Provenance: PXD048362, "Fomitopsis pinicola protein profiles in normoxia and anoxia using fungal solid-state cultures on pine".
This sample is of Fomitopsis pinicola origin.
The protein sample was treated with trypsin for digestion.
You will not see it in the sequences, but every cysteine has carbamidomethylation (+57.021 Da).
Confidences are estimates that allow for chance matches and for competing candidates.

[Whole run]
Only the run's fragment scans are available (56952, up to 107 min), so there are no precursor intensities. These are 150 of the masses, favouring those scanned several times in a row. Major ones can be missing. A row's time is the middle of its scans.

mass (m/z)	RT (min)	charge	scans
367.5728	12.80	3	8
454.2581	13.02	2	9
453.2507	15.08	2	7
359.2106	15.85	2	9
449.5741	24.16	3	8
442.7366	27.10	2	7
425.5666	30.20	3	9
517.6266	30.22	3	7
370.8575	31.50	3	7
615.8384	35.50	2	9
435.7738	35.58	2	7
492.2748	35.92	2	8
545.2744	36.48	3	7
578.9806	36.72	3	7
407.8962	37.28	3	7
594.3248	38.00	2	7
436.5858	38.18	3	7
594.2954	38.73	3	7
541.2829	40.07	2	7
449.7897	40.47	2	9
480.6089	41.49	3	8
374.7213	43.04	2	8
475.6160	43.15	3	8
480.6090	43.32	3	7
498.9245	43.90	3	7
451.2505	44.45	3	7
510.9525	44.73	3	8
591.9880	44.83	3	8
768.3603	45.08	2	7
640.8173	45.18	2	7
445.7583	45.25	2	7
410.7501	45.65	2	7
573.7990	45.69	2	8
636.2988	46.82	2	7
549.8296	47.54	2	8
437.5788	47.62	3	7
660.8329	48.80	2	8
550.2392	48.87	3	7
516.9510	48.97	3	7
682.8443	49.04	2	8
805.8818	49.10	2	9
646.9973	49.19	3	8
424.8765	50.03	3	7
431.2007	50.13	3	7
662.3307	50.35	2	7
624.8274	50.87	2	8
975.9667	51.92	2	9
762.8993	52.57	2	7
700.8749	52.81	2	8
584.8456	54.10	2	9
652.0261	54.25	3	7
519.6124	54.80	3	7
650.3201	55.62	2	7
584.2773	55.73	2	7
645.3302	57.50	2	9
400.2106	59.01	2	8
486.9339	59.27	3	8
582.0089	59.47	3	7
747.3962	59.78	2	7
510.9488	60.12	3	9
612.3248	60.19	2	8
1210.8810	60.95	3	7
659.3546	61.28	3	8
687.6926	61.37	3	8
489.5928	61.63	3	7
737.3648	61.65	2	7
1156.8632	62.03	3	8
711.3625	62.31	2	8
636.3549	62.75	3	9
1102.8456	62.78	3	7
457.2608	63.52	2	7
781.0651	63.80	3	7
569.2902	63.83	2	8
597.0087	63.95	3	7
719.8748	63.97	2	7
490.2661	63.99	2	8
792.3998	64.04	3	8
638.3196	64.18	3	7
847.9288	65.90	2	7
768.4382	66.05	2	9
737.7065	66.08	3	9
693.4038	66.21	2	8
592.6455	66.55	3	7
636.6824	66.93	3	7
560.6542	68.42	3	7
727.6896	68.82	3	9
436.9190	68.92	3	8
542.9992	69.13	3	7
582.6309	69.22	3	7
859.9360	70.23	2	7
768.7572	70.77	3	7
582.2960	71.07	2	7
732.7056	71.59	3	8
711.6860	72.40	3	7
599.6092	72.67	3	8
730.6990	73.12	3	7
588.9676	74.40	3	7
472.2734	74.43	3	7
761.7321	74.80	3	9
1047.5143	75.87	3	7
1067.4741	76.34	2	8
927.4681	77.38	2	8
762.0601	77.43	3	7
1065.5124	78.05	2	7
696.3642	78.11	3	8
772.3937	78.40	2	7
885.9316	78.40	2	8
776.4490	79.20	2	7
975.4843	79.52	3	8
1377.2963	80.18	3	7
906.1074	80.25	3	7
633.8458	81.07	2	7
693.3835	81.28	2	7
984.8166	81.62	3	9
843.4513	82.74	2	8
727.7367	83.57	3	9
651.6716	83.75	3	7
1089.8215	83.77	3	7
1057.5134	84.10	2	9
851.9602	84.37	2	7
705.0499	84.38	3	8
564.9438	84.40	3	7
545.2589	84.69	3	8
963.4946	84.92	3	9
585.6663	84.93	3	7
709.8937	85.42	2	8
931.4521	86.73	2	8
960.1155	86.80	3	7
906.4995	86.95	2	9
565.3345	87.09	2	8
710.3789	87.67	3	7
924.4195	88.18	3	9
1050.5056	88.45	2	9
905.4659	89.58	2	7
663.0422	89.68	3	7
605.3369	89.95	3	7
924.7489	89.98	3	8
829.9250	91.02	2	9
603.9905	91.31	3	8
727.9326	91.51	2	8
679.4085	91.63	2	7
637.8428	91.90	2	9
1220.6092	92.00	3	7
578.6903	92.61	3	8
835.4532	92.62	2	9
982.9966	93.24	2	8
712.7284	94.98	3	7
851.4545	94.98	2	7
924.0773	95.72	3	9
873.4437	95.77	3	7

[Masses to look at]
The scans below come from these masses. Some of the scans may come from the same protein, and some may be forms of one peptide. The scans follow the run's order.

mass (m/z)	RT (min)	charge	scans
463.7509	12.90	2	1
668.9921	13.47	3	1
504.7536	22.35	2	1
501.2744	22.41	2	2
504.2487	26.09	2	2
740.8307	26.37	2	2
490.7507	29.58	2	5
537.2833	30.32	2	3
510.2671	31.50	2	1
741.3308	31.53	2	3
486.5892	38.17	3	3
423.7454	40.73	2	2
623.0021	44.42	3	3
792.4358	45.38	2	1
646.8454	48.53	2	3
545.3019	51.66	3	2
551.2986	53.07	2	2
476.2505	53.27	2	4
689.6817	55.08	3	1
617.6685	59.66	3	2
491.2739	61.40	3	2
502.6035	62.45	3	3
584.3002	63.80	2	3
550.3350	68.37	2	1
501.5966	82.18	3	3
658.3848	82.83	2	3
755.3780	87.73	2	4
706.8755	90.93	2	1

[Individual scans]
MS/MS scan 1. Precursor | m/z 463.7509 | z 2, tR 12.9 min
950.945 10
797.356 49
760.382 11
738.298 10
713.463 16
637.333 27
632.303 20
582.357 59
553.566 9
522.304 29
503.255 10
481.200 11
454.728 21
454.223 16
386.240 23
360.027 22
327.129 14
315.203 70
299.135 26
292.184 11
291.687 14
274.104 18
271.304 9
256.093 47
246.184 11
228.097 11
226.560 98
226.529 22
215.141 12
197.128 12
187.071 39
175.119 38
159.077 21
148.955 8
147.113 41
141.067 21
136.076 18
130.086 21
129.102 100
Possible peptides: {"ADSAPVAPAK": "secure"}
From: PUM-HD domain-containing protein (FOMPIDRAFT_1023922, S8FPC6, Fomitopsis schrenkii)
Fragment annotation: 129.102 [y1-H2O], 315.203 [y3], 582.357 [y6], 256.093 [b3-H2O], 147.113 [y1], 187.071 [b2], 386.240 [y4], 159.077 [a2], 130.086 [y1-NH3], 274.104 [b3], 327.129 [b4-H2O], 291.687 [y6²⁺]

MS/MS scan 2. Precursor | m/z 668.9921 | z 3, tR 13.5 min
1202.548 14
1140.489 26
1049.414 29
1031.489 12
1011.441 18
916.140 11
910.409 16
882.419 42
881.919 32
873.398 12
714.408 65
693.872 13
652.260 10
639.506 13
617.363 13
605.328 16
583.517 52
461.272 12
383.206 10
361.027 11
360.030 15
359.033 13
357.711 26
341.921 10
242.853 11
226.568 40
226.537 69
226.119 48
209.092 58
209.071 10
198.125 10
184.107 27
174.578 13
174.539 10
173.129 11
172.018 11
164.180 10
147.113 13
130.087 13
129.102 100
Possible peptides: {"NKPGKDYSGDNDPGVQSVK": "probable"}
From: Transaldolase (FOMPIDRAFT_1025945, S8F8Q4, Fomitopsis schrenkii)
Fragment annotation: 129.102 [y1-H2O], 714.408 [y7], 226.119 [b2-NH3], 882.419 [y17²⁺ 13C], 881.919 [y17²⁺], 357.711 [y7²⁺], 147.113 [y1], 130.087 [y1-NH3], 617.363 [y6], 461.272 [y4]

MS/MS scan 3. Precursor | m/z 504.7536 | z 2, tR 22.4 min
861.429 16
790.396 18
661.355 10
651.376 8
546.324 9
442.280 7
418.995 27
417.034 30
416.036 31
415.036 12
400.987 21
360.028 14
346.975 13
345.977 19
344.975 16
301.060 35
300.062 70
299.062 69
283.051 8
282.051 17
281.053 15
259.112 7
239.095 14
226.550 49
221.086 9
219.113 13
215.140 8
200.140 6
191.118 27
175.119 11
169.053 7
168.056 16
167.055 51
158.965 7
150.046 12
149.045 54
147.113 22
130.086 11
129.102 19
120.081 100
Possible peptides: {"FAEDGQTLK": "secure"}
From: Transaldolase (FOMPIDRAFT_1025945, S8F8Q4, Fomitopsis schrenkii)
Fragment annotation: 120.081 [F immonium], 191.118 [a2], 147.113 [y1], 129.102 [y1-H2O], 790.396 [y7], 861.429 [y8], 219.113 [b2], 130.086 [y1-NH3], 661.355 [y6], 546.324 [y5]

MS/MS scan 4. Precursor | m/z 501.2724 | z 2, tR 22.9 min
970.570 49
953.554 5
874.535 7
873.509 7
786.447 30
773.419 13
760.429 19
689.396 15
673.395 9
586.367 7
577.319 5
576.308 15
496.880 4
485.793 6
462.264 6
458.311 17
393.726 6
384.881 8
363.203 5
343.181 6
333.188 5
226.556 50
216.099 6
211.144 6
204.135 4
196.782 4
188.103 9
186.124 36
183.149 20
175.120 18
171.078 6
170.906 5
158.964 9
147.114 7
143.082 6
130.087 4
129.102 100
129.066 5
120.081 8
Possible peptides: {"NTPLNVTSR": "secure"}
From: PH domain-containing protein (FOMPIDRAFT_1063443, S8DLV3, Fomitopsis schrenkii)
Fragment annotation: 786.447 [y7], 175.120 [y1], 689.396 [y6], 576.308 [y5], 188.103 [a2], 216.099 [b2], 393.726 [y7²⁺], 462.264 [y4], 363.203 [y3]
Probable second peptide in the scan: KAFGKPLSSQAVIR (3+, m/z 501.30): 458.311 [y4], 586.367 [y5], 760.429 [y7], 970.570 [y9]

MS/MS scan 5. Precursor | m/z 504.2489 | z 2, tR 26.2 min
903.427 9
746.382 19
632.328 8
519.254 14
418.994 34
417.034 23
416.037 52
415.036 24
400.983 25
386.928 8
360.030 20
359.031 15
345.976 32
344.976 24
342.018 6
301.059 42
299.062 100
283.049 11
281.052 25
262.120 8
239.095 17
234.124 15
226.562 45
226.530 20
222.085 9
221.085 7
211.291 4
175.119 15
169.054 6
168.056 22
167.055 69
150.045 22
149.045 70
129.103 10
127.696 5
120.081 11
Possible peptides: {"NFNISQER": "probable"}
From: Fe2OG dioxygenase domain-containing protein (FOMPIDRAFT_1111223, S8FWI8, Fomitopsis schrenkii)
Fragment annotation: 746.382 [y6], 175.119 [y1], 234.124 [a2], 519.254 [y4], 120.081 [F immonium], 262.120 [b2]

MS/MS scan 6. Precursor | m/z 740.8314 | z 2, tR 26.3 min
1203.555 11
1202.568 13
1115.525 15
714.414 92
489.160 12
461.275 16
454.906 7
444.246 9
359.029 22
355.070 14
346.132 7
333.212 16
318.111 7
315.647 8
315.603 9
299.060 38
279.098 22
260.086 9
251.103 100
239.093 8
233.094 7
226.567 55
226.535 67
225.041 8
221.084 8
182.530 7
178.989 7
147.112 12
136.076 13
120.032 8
Relative to scan 2, the neutral mass is about 524.31 Da lighter. Shared peaks include that scan's y1, y4 and y7.
Possible peptides: {"DYSGDNDPGVQSVK": "probable"}
From: Transaldolase (FOMPIDRAFT_1025945, S8F8Q4, Fomitopsis schrenkii)
Fragment annotation: 251.103 [a2], 714.414 [y7], 279.098 [b2], 333.212 [y3], 461.275 [y4], 1115.525 [y11], 1202.568 [y12], 136.076 [Y immonium], 147.112 [y1], 444.246 [y4-NH3], 260.086 [int. SGD]

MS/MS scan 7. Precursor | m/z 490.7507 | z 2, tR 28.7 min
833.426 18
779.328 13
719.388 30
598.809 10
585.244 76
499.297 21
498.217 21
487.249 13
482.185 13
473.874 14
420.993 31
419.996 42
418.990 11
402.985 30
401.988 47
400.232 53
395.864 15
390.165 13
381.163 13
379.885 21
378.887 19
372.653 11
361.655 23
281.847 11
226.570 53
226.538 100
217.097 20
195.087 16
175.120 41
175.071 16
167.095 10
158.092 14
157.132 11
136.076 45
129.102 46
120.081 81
Possible peptides: {"FNGYVPAGR": "secure"}
From: Fe2OG dioxygenase domain-containing protein (FOMPIDRAFT_1111223, S8FWI8, Fomitopsis schrenkii)
Fragment annotation: 120.081 [F immonium], 400.232 [y4], 136.076 [Y immonium], 175.120 [y1], 719.388 [y7], 499.297 [y5], 833.426 [y8], 158.092 [y1-NH3]

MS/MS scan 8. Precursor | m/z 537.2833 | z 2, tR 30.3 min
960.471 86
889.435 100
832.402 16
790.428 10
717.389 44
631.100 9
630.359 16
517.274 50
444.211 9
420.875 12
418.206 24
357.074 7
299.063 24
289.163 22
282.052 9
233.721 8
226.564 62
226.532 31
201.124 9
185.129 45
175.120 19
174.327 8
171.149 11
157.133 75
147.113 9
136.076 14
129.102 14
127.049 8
Possible peptides: {"IAGDSLVEGGR": "secure"}
From: SAM-dependent methyltransferase Erg6/SMT-type domain-containing protein (FOMPIDRAFT_1023699, S8FQH6, Fomitopsis schrenkii)
Fragment annotation: 889.435 [y9], 960.471 [y10], 157.133 [a2], 517.274 [y5], 185.129 [b2], 717.389 [y7], 418.206 [y4], 289.163 [y3], 175.120 [y1], 832.402 [y8], 630.359 [y6], 201.124 [int. SL], 444.211 [b5]

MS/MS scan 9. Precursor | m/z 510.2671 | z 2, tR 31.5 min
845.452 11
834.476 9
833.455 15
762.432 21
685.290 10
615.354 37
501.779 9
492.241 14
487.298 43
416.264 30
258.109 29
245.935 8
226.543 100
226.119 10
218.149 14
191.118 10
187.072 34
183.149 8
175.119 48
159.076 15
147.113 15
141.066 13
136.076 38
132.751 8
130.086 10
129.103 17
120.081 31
Possible peptides: {"GEAFQAGLAR": "secure"}
From: SAM-dependent methyltransferase Erg6/SMT-type domain-containing protein (FOMPIDRAFT_1023699, S8FQH6, Fomitopsis schrenkii)
Fragment annotation: 175.119 [y1], 487.298 [y5], 615.354 [y6], 187.072 [b2], 120.081 [F immonium], 416.264 [y4], 258.109 [b3], 762.432 [y7], 159.076 [a2], 833.455 [y8]

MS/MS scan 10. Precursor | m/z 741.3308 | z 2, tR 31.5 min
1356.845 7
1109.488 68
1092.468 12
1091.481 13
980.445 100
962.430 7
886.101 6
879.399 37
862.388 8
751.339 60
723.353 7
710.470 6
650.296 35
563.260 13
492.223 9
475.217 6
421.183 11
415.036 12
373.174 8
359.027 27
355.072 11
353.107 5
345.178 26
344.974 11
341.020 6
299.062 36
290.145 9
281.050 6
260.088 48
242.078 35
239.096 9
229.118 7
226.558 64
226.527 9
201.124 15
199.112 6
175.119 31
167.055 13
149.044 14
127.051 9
Possible peptides: {"GSDIETQTSAAMDR": "secure"}
From: Transaldolase (FOMPIDRAFT_1025945, S8F8Q4, Fomitopsis schrenkii)
Fragment annotation: 980.445 [y9], 1109.488 [y10], 751.339 [y7], 260.088 [b3], 879.399 [y8], 650.296 [y6], 242.078 [b3-H2O], 175.119 [y1], 345.178 [a4], 201.124 [int. DI-CO], 563.260 [y5], 1091.481 [y10-H2O], 1092.468 [y10-NH3], 421.183 [y3], 290.145 [y2], 127.051 [b2-H2O], 492.223 [y4], 373.174 [b4], 962.430 [y9-H2O], 229.118 [int. DI]

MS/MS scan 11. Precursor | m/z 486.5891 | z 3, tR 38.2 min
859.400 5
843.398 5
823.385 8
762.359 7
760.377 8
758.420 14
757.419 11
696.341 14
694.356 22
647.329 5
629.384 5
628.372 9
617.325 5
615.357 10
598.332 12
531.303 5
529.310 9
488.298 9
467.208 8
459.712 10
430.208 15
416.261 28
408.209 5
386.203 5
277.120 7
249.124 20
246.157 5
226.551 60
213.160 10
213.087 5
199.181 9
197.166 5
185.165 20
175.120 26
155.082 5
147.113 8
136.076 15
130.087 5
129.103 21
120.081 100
Compared with scan 9, the neutral mass is about 438.23 Da heavier. Shared peaks include scan 9's y1, y4 and y6. Shifted by that mass: scan 9's b3 to 696.341 (b6 here).
Possible peptides: {"FYKGEAFQAGLAR": "probable"}
From: SAM-dependent methyltransferase Erg6/SMT-type domain-containing protein (FOMPIDRAFT_1023699, S8FQH6, Fomitopsis schrenkii)
Fragment annotation: 120.081 [F immonium], 416.261 [y4], 175.120 [y1], 136.076 [Y immonium], 696.341 [b6], 598.332 [y6-NH3], 615.357 [y6], 386.203 [int. KGEA], 246.157 [y2], 843.398 [b7], 647.329 [y12-NH3²⁺]

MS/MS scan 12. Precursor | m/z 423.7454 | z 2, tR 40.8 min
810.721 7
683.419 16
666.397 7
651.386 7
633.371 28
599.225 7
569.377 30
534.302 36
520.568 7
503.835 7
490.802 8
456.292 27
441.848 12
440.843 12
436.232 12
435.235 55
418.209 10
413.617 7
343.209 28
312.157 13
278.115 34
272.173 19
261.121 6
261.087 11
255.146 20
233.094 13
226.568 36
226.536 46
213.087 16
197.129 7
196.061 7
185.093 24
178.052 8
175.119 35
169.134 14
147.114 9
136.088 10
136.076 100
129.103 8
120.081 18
Possible peptides: {"YNLLAPR": "secure"}
From: PUM-HD domain-containing protein (FOMPIDRAFT_1023922, S8FPC6, Fomitopsis schrenkii)
Fragment annotation: 136.076 [Y immonium], 175.119 [y1], 278.115 [b2], 569.377 [y5], 343.209 [y3], 456.292 [y4], 255.146 [y2-NH3], 272.173 [y2], 683.419 [y6], 261.087 [b2-NH3], 666.397 [y6-NH3]

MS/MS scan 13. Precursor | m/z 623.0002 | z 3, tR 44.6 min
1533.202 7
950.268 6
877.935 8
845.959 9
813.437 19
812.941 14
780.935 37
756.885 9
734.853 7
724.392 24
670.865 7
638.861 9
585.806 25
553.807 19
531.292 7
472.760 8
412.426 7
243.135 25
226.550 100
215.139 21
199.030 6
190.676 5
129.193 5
Possible peptides: {"IELGNGIPEM[+15.9949]RPIGQAR": "probable"}
From: SAM-dependent methyltransferase Erg6/SMT-type domain-containing protein (FOMPIDRAFT_1023699, S8FQH6, Fomitopsis schrenkii)
Fragment annotation: 780.935 [y15-CH4SO²⁺], 243.135 [b2], 585.806 [y10²⁺], 215.139 [a2], 813.437 [y15²⁺ 13C], 553.807 [y10-CH4SO²⁺], 812.941 [y15²⁺], 638.861 [y12-CH4SO²⁺], 472.760 [y8²⁺], 670.865 [y12²⁺]

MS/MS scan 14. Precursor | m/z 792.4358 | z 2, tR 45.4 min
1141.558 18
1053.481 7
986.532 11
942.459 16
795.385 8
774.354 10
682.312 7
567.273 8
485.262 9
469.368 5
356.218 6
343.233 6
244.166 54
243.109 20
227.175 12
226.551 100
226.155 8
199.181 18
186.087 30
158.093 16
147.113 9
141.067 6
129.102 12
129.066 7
Possible peptides: {"LLEELKNDTANVPK": "secure"}
From: Transaldolase (FOMPIDRAFT_1025945, S8F8Q4, Fomitopsis schrenkii)
Fragment annotation: 244.166 [y2], 199.181 [a2], 227.175 [b2], 129.102 [y1-H2O], 986.532 [y9], 485.262 [b4], 147.113 [y1], 226.155 [y2-H2O], 343.233 [y3], 356.218 [b3]
Probable second peptide in the scan: NAGAQAQFLDEQYK (2+, m/z 791.88): 186.087 [b2], 243.109 [b3], 795.385 [y6], 942.459 [y7], 1141.558 [y9]

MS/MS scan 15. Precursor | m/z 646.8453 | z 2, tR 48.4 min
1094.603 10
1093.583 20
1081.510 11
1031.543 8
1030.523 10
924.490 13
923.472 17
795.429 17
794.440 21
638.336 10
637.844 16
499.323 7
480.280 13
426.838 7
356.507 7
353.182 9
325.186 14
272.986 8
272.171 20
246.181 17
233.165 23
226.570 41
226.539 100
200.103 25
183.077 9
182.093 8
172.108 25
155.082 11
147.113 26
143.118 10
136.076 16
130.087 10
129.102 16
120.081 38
Possible peptides: {"QAGLESQVSFVK": "secure"}
From: SAM-dependent methyltransferase Erg6/SMT-type domain-containing protein (FOMPIDRAFT_1023699, S8FQH6, Fomitopsis schrenkii)
Fragment annotation: 120.081 [F immonium], 147.113 [y1], 200.103 [b2], 172.108 [a2], 794.440 [y7], 1093.583 [y10], 923.472 [y8], 246.181 [y2], 129.102 [y1-H2O], 637.844 [prec-H2O²⁺], 480.280 [y4], 638.336 [prec-NH3²⁺], 130.087 [y1-NH3], 183.077 [b2-NH3], 353.182 [b4-NH3], 182.093 [b2-H2O]

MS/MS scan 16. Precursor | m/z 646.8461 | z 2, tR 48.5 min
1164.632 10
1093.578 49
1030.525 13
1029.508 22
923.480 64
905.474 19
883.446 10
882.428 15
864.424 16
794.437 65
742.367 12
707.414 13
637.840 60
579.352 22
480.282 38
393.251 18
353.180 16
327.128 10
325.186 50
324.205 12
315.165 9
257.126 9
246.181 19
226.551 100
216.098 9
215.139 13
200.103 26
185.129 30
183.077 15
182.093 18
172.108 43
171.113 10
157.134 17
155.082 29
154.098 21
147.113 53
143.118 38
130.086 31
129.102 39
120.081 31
The same precursor as scan 15 and at about the same time. Recurring here: scan 15's b2, y1, y2, y4, y7, y8 and y10.
Possible peptides: {"QAGLESQVSFVK": "secure"}
From: SAM-dependent methyltransferase Erg6/SMT-type domain-containing protein (FOMPIDRAFT_1023699, S8FQH6, Fomitopsis schrenkii)
Fragment annotation: 794.437 [y7], 923.480 [y8], 637.840 [prec-H2O²⁺], 147.113 [y1], 1093.578 [y10], 172.108 [a2], 129.102 [y1-H2O], 480.282 [y4], 143.118 [int. GL-CO], 130.086 [y1-NH3], 120.081 [F immonium], 200.103 [b2], 579.352 [y5], 1029.508 [b10-H2O], 246.181 [y2], 905.474 [y8-H2O], 393.251 [y3], 182.093 [b2-H2O], 353.180 [b4-NH3], 882.428 [b9-H2O], 183.077 [b2-NH3], 707.414 [y6], 1164.632 [y11], 171.113 [int. GL], 216.098 [int. SQ], 257.126 [b3], 315.165 [int. SQV]

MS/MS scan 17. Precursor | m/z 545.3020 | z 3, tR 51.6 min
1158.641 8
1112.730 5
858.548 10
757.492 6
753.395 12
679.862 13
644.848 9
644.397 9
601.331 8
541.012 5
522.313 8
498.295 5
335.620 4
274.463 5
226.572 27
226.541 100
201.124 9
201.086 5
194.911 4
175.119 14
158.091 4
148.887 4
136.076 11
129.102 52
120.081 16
Possible peptides: {"KFAEDGQTLKDLLR": "secure"}
From: Transaldolase (FOMPIDRAFT_1025945, S8F8Q4, Fomitopsis schrenkii)
Fragment annotation: 120.081 [F immonium], 175.119 [y1], 679.862 [y12²⁺], 753.395 [y13²⁺], 858.548 [y7], 644.397 [y5], 1158.641 [y10], 522.313 [y9²⁺], 757.492 [y6], 498.295 [y4-H2O], 158.091 [y1-NH3]

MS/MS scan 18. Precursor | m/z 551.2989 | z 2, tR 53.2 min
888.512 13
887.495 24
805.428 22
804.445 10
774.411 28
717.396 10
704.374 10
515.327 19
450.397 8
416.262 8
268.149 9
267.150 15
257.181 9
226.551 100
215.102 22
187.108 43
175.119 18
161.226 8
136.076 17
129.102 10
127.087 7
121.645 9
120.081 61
Possible peptides: {"DVLGSDVGAIR": "secure"}
From: PUM-HD domain-containing protein (FOMPIDRAFT_1023922, S8FPC6, Fomitopsis schrenkii)
Fragment annotation: 187.108 [a2], 774.411 [y8], 887.495 [y9], 215.102 [b2], 515.327 [y5], 175.119 [y1], 717.396 [y7], 416.262 [y4]

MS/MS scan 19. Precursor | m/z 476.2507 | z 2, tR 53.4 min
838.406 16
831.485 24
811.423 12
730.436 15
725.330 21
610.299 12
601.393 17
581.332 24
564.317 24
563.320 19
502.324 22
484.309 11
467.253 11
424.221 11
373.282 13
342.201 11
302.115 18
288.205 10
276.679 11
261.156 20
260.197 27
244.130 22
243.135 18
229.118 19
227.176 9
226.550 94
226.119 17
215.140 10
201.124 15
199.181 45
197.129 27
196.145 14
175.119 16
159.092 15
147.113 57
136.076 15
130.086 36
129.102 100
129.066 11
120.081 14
Possible peptides: {"ILDWYNK": "secure"}
From: Transaldolase (FOMPIDRAFT_1025945, S8F8Q4, Fomitopsis schrenkii)
Fragment annotation: 129.102 [y1-H2O], 147.113 [y1], 199.181 [a2], 130.086 [y1-NH3], 244.130 [y2-NH3], 725.330 [y5], 261.156 [y2], 838.406 [y6], 159.092 [W immonium], 136.076 [Y immonium], 610.299 [y4], 424.221 [y3], 342.201 [b3], 227.176 [b2]
Probable second peptide in the scan: QLDKLTEVEIIK (3+, m/z 476.95): 260.197 [y2], 373.282 [y3], 502.324 [y4], 601.393 [y5], 730.436 [y6], 831.485 [y7]

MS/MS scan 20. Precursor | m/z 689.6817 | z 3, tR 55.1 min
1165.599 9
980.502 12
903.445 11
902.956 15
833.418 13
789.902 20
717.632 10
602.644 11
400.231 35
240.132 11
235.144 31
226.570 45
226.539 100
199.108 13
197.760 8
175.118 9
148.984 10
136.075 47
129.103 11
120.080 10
Against scan 7, the neutral mass is about 1086.54 Da heavier. The peaks in common include scan 7's y1, y4 and y8.
Possible peptides: {"YVPEGLDQGKFNGYVPAGR": "probable"}
From: Fe2OG dioxygenase domain-containing protein (FOMPIDRAFT_1111223, S8FWI8, Fomitopsis schrenkii)
Fragment annotation: 136.075 [Y immonium], 400.231 [y4], 235.144 [a2], 789.902 [y15²⁺], 902.956 [y17²⁺], 833.418 [y8], 980.502 [y9], 120.080 [F immonium], 175.118 [y1], 1165.599 [y11]

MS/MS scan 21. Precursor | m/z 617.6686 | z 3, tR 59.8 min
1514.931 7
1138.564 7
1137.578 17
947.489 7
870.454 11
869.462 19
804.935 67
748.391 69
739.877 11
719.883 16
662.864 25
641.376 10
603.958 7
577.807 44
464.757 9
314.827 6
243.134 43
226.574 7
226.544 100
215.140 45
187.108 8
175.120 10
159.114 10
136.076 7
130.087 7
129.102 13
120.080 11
Compared with scan 13, this peptide measures about 15.99 Da lighter. Recurring here: scan 13's b2. Moved by the same mass, divided by the ion's charge: scan 13's y8²⁺ to 464.757, y10²⁺ to 577.807, y12²⁺ to 662.864, y15²⁺ to 804.935.
Possible peptides: {"IELGNGIPEMRPIGQAR": "secure"}
From: SAM-dependent methyltransferase Erg6/SMT-type domain-containing protein (FOMPIDRAFT_1023699, S8FQH6, Fomitopsis schrenkii)
Fragment annotation: 748.391 [y14²⁺], 804.935 [y15²⁺], 215.140 [a2], 577.807 [y10²⁺], 243.134 [b2], 662.864 [y12²⁺], 869.462 [y16²⁺], 1137.578 [y10-NH3], 719.883 [y13²⁺], 739.877 [y14-NH3²⁺], 175.120 [y1], 641.376 [y6], 464.757 [y8²⁺]

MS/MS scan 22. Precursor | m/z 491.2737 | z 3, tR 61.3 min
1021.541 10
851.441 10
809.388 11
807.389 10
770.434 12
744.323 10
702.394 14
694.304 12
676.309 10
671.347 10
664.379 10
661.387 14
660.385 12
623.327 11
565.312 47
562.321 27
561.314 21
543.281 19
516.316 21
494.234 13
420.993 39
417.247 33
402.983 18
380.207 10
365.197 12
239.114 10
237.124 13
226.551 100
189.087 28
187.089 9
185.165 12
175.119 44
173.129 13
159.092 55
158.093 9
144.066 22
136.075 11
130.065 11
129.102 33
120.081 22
Possible peptides: {"LVTHYGVWVLER": "secure"}
From: SAM-dependent methyltransferase Erg6/SMT-type domain-containing protein (FOMPIDRAFT_1023699, S8FQH6, Fomitopsis schrenkii)
Fragment annotation: 159.092 [W immonium], 175.119 [y1], 417.247 [y3], 516.316 [y4], 702.394 [y5], 770.434 [b7], 185.165 [a2], 136.075 [Y immonium], 671.347 [b6], 1021.541 [y8], 158.093 [y1-NH3]

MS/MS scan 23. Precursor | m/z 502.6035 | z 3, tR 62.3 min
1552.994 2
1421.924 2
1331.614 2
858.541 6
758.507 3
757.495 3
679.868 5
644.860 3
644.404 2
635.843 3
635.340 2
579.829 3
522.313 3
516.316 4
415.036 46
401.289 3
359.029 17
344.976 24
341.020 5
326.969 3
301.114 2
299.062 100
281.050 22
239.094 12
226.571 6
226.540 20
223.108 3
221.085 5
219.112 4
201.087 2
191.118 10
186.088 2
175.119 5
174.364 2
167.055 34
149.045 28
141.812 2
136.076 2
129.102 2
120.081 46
Against scan 17, this peptide measures about 128.10 Da lighter. Recurring here: scan 17's y1, y5, y6, y7, y9²⁺ and y12²⁺.
Possible peptides: {"FAEDGQTLKDLLR": "secure"}
From: Transaldolase (FOMPIDRAFT_1025945, S8F8Q4, Fomitopsis schrenkii)
Fragment annotation: 120.081 [F immonium], 191.118 [a2], 858.541 [y7], 175.119 [y1], 679.868 [y12²⁺], 219.112 [b2], 516.316 [y4], 522.313 [y9²⁺], 635.843 [y11-NH3²⁺], 579.829 [y10²⁺], 757.495 [y6], 401.289 [y3], 644.404 [y5], 635.340 [y11-H2O²⁺], 301.114 [int. DGQ]

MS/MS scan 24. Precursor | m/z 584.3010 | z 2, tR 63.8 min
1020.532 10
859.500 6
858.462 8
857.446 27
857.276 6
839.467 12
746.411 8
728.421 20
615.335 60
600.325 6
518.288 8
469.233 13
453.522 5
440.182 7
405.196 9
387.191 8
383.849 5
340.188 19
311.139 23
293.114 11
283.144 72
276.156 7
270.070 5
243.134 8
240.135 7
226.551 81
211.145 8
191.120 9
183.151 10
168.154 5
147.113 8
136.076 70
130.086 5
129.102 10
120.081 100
Possible peptides: {"FYELPLEEK": "secure"}
From: Fe2OG dioxygenase domain-containing protein (FOMPIDRAFT_1111223, S8FWI8, Fomitopsis schrenkii)
Fragment annotation: 120.081 [F immonium], 283.144 [a2], 136.076 [Y immonium], 615.335 [y5], 311.139 [b2], 728.421 [y6], 340.188 [int. ELP], 469.233 [int. PLEE], 293.114 [int. YE], 1020.532 [y8], 183.151 [int. LP-CO], 129.102 [y1-H2O], 405.196 [y3], 518.288 [y4], 147.113 [y1], 243.134 [int. EL], 211.145 [int. LP], 387.191 [y3-H2O], 440.182 [b3], 276.156 [y2], 130.086 [y1-NH3]

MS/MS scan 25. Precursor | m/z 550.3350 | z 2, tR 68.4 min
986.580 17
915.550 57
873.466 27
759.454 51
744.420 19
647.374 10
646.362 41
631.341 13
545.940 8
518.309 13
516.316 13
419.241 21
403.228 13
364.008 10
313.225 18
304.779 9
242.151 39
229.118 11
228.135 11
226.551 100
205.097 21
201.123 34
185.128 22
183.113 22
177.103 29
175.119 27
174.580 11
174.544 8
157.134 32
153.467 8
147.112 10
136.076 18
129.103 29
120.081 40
Possible peptides: {"LAGVIQVPFR": "secure"}
From: PH domain-containing protein (FOMPIDRAFT_1063443, S8DLV3, Fomitopsis schrenkii)
Fragment annotation: 915.550 [y8], 759.454 [y6], 646.362 [y5], 120.081 [F immonium], 242.151 [b3], 157.134 [a2], 175.119 [y1], 185.128 [b2], 419.241 [y3], 986.580 [y9], 518.309 [y4], 228.135 [int. QV]
Probable second peptide in the scan: EVELDLLDR (2+, m/z 551.29): 229.118 [b2], 403.228 [y3], 516.316 [y4], 631.341 [y5], 873.466 [y7]

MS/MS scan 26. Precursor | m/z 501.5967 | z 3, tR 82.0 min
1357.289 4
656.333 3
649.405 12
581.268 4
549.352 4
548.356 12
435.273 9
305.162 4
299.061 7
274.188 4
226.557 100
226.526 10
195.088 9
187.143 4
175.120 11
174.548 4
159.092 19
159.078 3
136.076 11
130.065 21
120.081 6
Possible peptides: {"GHTDLGSWTLLFR": "secure"}
From: Fe2OG dioxygenase domain-containing protein (FOMPIDRAFT_1111223, S8FWI8, Fomitopsis schrenkii)
Fragment annotation: 159.092 [W immonium], 548.356 [y4], 649.405 [y5], 175.120 [y1], 435.273 [y3], 195.088 [b2], 120.081 [F immonium], 305.162 [y2-NH3], 581.268 [b6]

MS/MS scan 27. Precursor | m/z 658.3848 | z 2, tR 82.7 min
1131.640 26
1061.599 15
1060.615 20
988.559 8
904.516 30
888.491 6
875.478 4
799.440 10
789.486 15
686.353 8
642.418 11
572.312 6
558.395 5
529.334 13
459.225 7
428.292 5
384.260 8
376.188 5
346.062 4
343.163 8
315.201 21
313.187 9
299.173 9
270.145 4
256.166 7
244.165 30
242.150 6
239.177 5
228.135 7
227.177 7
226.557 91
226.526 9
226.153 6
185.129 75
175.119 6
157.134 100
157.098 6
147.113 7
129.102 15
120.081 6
Possible peptides: {"ALAGVDFLTIAPK": "secure"}
From: Transaldolase (FOMPIDRAFT_1025945, S8F8Q4, Fomitopsis schrenkii)
Fragment annotation: 157.134 [a2], 185.129 [b2], 244.165 [y2], 904.516 [y8], 1131.640 [y11], 315.201 [y3], 129.102 [y1-H2O], 789.486 [y7], 529.334 [y5], 642.418 [y6], 313.187 [b4], 343.163 [int. AGVD], 147.113 [y1], 228.135 [int. AGV], 256.166 [b3], 242.150 [int. LAG], 120.081 [F immonium], 157.098 [int. GV], 226.153 [y2-H2O], 376.188 [int. DFL]

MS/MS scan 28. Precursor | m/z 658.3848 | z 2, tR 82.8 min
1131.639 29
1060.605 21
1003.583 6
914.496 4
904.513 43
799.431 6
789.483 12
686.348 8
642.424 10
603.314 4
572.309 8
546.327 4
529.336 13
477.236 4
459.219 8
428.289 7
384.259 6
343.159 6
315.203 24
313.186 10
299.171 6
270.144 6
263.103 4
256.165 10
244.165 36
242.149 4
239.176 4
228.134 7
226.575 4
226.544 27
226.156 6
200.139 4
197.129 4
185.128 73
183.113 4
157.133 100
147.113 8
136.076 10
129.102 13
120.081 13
The same precursor as scan 27 and at about the same time. Recurring here: that scan's y1, y2, y3, y5, y6, y7, y8 and y11.
Possible peptides: {"ALAGVDFLTIAPK": "secure"}
From: Transaldolase (FOMPIDRAFT_1025945, S8F8Q4, Fomitopsis schrenkii)
Fragment annotation: 157.133 [a2], 185.128 [b2], 904.513 [y8], 244.165 [y2], 1131.639 [y11], 315.203 [y3], 1060.605 [y10], 120.081 [F immonium], 129.102 [y1-H2O], 529.336 [y5], 789.483 [y7], 256.165 [b3], 642.424 [y6], 313.186 [b4], 147.113 [y1], 228.134 [int. AGV], 428.289 [y4], 1003.583 [y9], 343.159 [int. AGVD], 226.156 [y2-H2O], 242.149 [int. LAG], 477.236 [int. DFLT], 263.103 [int. DF]

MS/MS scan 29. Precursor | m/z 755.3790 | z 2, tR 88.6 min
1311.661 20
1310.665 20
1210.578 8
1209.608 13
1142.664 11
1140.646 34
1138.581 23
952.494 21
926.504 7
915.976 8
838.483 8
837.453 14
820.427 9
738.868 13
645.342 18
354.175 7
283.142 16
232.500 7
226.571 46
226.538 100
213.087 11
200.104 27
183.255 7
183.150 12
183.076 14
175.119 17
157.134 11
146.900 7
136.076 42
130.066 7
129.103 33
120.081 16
Possible peptides: {"AQTAWDYITVWR": "secure"}
From: SAM-dependent methyltransferase Erg6/SMT-type domain-containing protein (FOMPIDRAFT_1023699, S8FQH6, Fomitopsis schrenkii)
Fragment annotation: 136.076 [Y immonium], 200.104 [b2], 1138.581 [y8], 952.494 [y7], 1311.661 [y10 13C], 1310.665 [y10], 175.119 [y1], 283.142 [b3-H2O], 183.076 [b2-NH3], 837.453 [y6], 1209.608 [y9], 820.427 [y6-NH3], 354.175 [b4-H2O]

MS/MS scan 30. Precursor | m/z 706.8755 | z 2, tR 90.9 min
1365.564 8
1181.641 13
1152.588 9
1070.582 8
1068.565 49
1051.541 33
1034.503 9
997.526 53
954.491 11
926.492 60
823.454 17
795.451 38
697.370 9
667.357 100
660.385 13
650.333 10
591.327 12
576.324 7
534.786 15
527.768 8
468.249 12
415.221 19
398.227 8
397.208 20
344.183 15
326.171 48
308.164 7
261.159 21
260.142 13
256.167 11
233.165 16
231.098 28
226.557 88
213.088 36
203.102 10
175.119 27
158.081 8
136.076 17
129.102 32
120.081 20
Possible peptides: {"LFTPMYLVICR": "secure"}
From: SAM-dependent methyltransferase Erg6/SMT-type domain-containing protein (FOMPIDRAFT_1023699, S8FQH6, Fomitopsis schrenkii)
Fragment annotation: 1051.541 [y8], 175.119 [y1], 261.159 [b2], 120.081 [F immonium], 823.454 [y6], 136.076 [Y immonium], 233.165 [a2], 660.385 [y5], 954.491 [y7], 650.333 [y10²⁺], 1152.588 [y9]

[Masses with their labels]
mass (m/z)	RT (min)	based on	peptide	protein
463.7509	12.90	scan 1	ADSAPVAPAK	PUM-HD domain-containing protein (S8FPC6)
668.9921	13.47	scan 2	NKPGKDYSGDNDPGVQSVK	Transaldolase (S8F8Q4)
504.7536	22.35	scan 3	FAEDGQTLK	Transaldolase (S8F8Q4)
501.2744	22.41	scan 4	NTPLNVTSR	PH domain-containing protein (S8DLV3)
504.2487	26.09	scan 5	NFNISQER	Fe2OG dioxygenase domain-containing protein (S8FWI8)
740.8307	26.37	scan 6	DYSGDNDPGVQSVK	Transaldolase (S8F8Q4)
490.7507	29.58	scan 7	FNGYVPAGR	Fe2OG dioxygenase domain-containing protein (S8FWI8)
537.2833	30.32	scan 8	IAGDSLVEGGR	SAM-dependent methyltransferase Erg6/SMT-type domain-containing protein (S8FQH6)
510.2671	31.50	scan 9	GEAFQAGLAR	SAM-dependent methyltransferase Erg6/SMT-type domain-containing protein (S8FQH6)
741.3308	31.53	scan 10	GSDIETQTSAAMDR	Transaldolase (S8F8Q4)
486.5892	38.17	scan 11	FYKGEAFQAGLAR	SAM-dependent methyltransferase Erg6/SMT-type domain-containing protein (S8FQH6)
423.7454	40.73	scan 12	YNLLAPR	PUM-HD domain-containing protein (S8FPC6)
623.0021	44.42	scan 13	IELGNGIPEM[+15.9949]RPIGQAR	SAM-dependent methyltransferase Erg6/SMT-type domain-containing protein (S8FQH6)
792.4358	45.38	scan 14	LLEELKNDTANVPK	Transaldolase (S8F8Q4)
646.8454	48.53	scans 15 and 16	QAGLESQVSFVK	SAM-dependent methyltransferase Erg6/SMT-type domain-containing protein (S8FQH6)
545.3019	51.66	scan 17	KFAEDGQTLKDLLR	Transaldolase (S8F8Q4)
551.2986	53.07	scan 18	DVLGSDVGAIR	PUM-HD domain-containing protein (S8FPC6)
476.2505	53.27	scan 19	ILDWYNK	Transaldolase (S8F8Q4)
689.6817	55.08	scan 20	YVPEGLDQGKFNGYVPAGR	Fe2OG dioxygenase domain-containing protein (S8FWI8)
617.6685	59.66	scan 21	IELGNGIPEMRPIGQAR	SAM-dependent methyltransferase Erg6/SMT-type domain-containing protein (S8FQH6)
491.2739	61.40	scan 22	LVTHYGVWVLER	SAM-dependent methyltransferase Erg6/SMT-type domain-containing protein (S8FQH6)
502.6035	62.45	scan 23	FAEDGQTLKDLLR	Transaldolase (S8F8Q4)
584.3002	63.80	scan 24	FYELPLEEK	Fe2OG dioxygenase domain-containing protein (S8FWI8)
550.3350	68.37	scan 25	LAGVIQVPFR	PH domain-containing protein (S8DLV3)
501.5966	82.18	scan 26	GHTDLGSWTLLFR	Fe2OG dioxygenase domain-containing protein (S8FWI8)
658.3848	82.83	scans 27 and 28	ALAGVDFLTIAPK	Transaldolase (S8F8Q4)
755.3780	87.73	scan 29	AQTAWDYITVWR	SAM-dependent methyltransferase Erg6/SMT-type domain-containing protein (S8FQH6)
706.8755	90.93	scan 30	LFTPMYLVICR	SAM-dependent methyltransferase Erg6/SMT-type domain-containing protein (S8FQH6)

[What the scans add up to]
- Scans 1, 12 and 18: 3 peptides of PUM-HD domain-containing protein (FOMPIDRAFT_1023922, S8FPC6, Fomitopsis schrenkii). These scans cover residues 519-528, 626-636 and 986-992 of its 1277 residues.
- Scans 2, 3, 6, 10, 14, 17, 19, 23, 27 and 28: 9 peptides of Transaldolase (FOMPIDRAFT_1025945, S8F8Q4, Fomitopsis schrenkii). These scans cover residues 64-77, 184-209, 237-263 and 308-321 of its 326 residues.
- Scans 4 and 25: 2 peptides of PH domain-containing protein (FOMPIDRAFT_1063443, S8DLV3, Fomitopsis schrenkii). These scans cover residues 83-92 and 184-192 of its 587 residues.
- Scans 5, 7, 20, 24 and 26: 5 peptides of Fe2OG dioxygenase domain-containing protein (FOMPIDRAFT_1111223, S8FWI8, Fomitopsis schrenkii). These scans cover residues 61-68, 79-87, 90-108 and 215-227 of its 381 residues.
- Scans 8, 9, 11, 13, 15, 16, 21, 22, 29 and 30: 8 peptides of SAM-dependent methyltransferase Erg6/SMT-type domain-containing protein (FOMPIDRAFT_1023699, S8FQH6, Fomitopsis schrenkii). These scans cover residues 67-79, 137-148, 220-236, 272-283, 290-301, 318-328 and 331-341 of its 346 residues.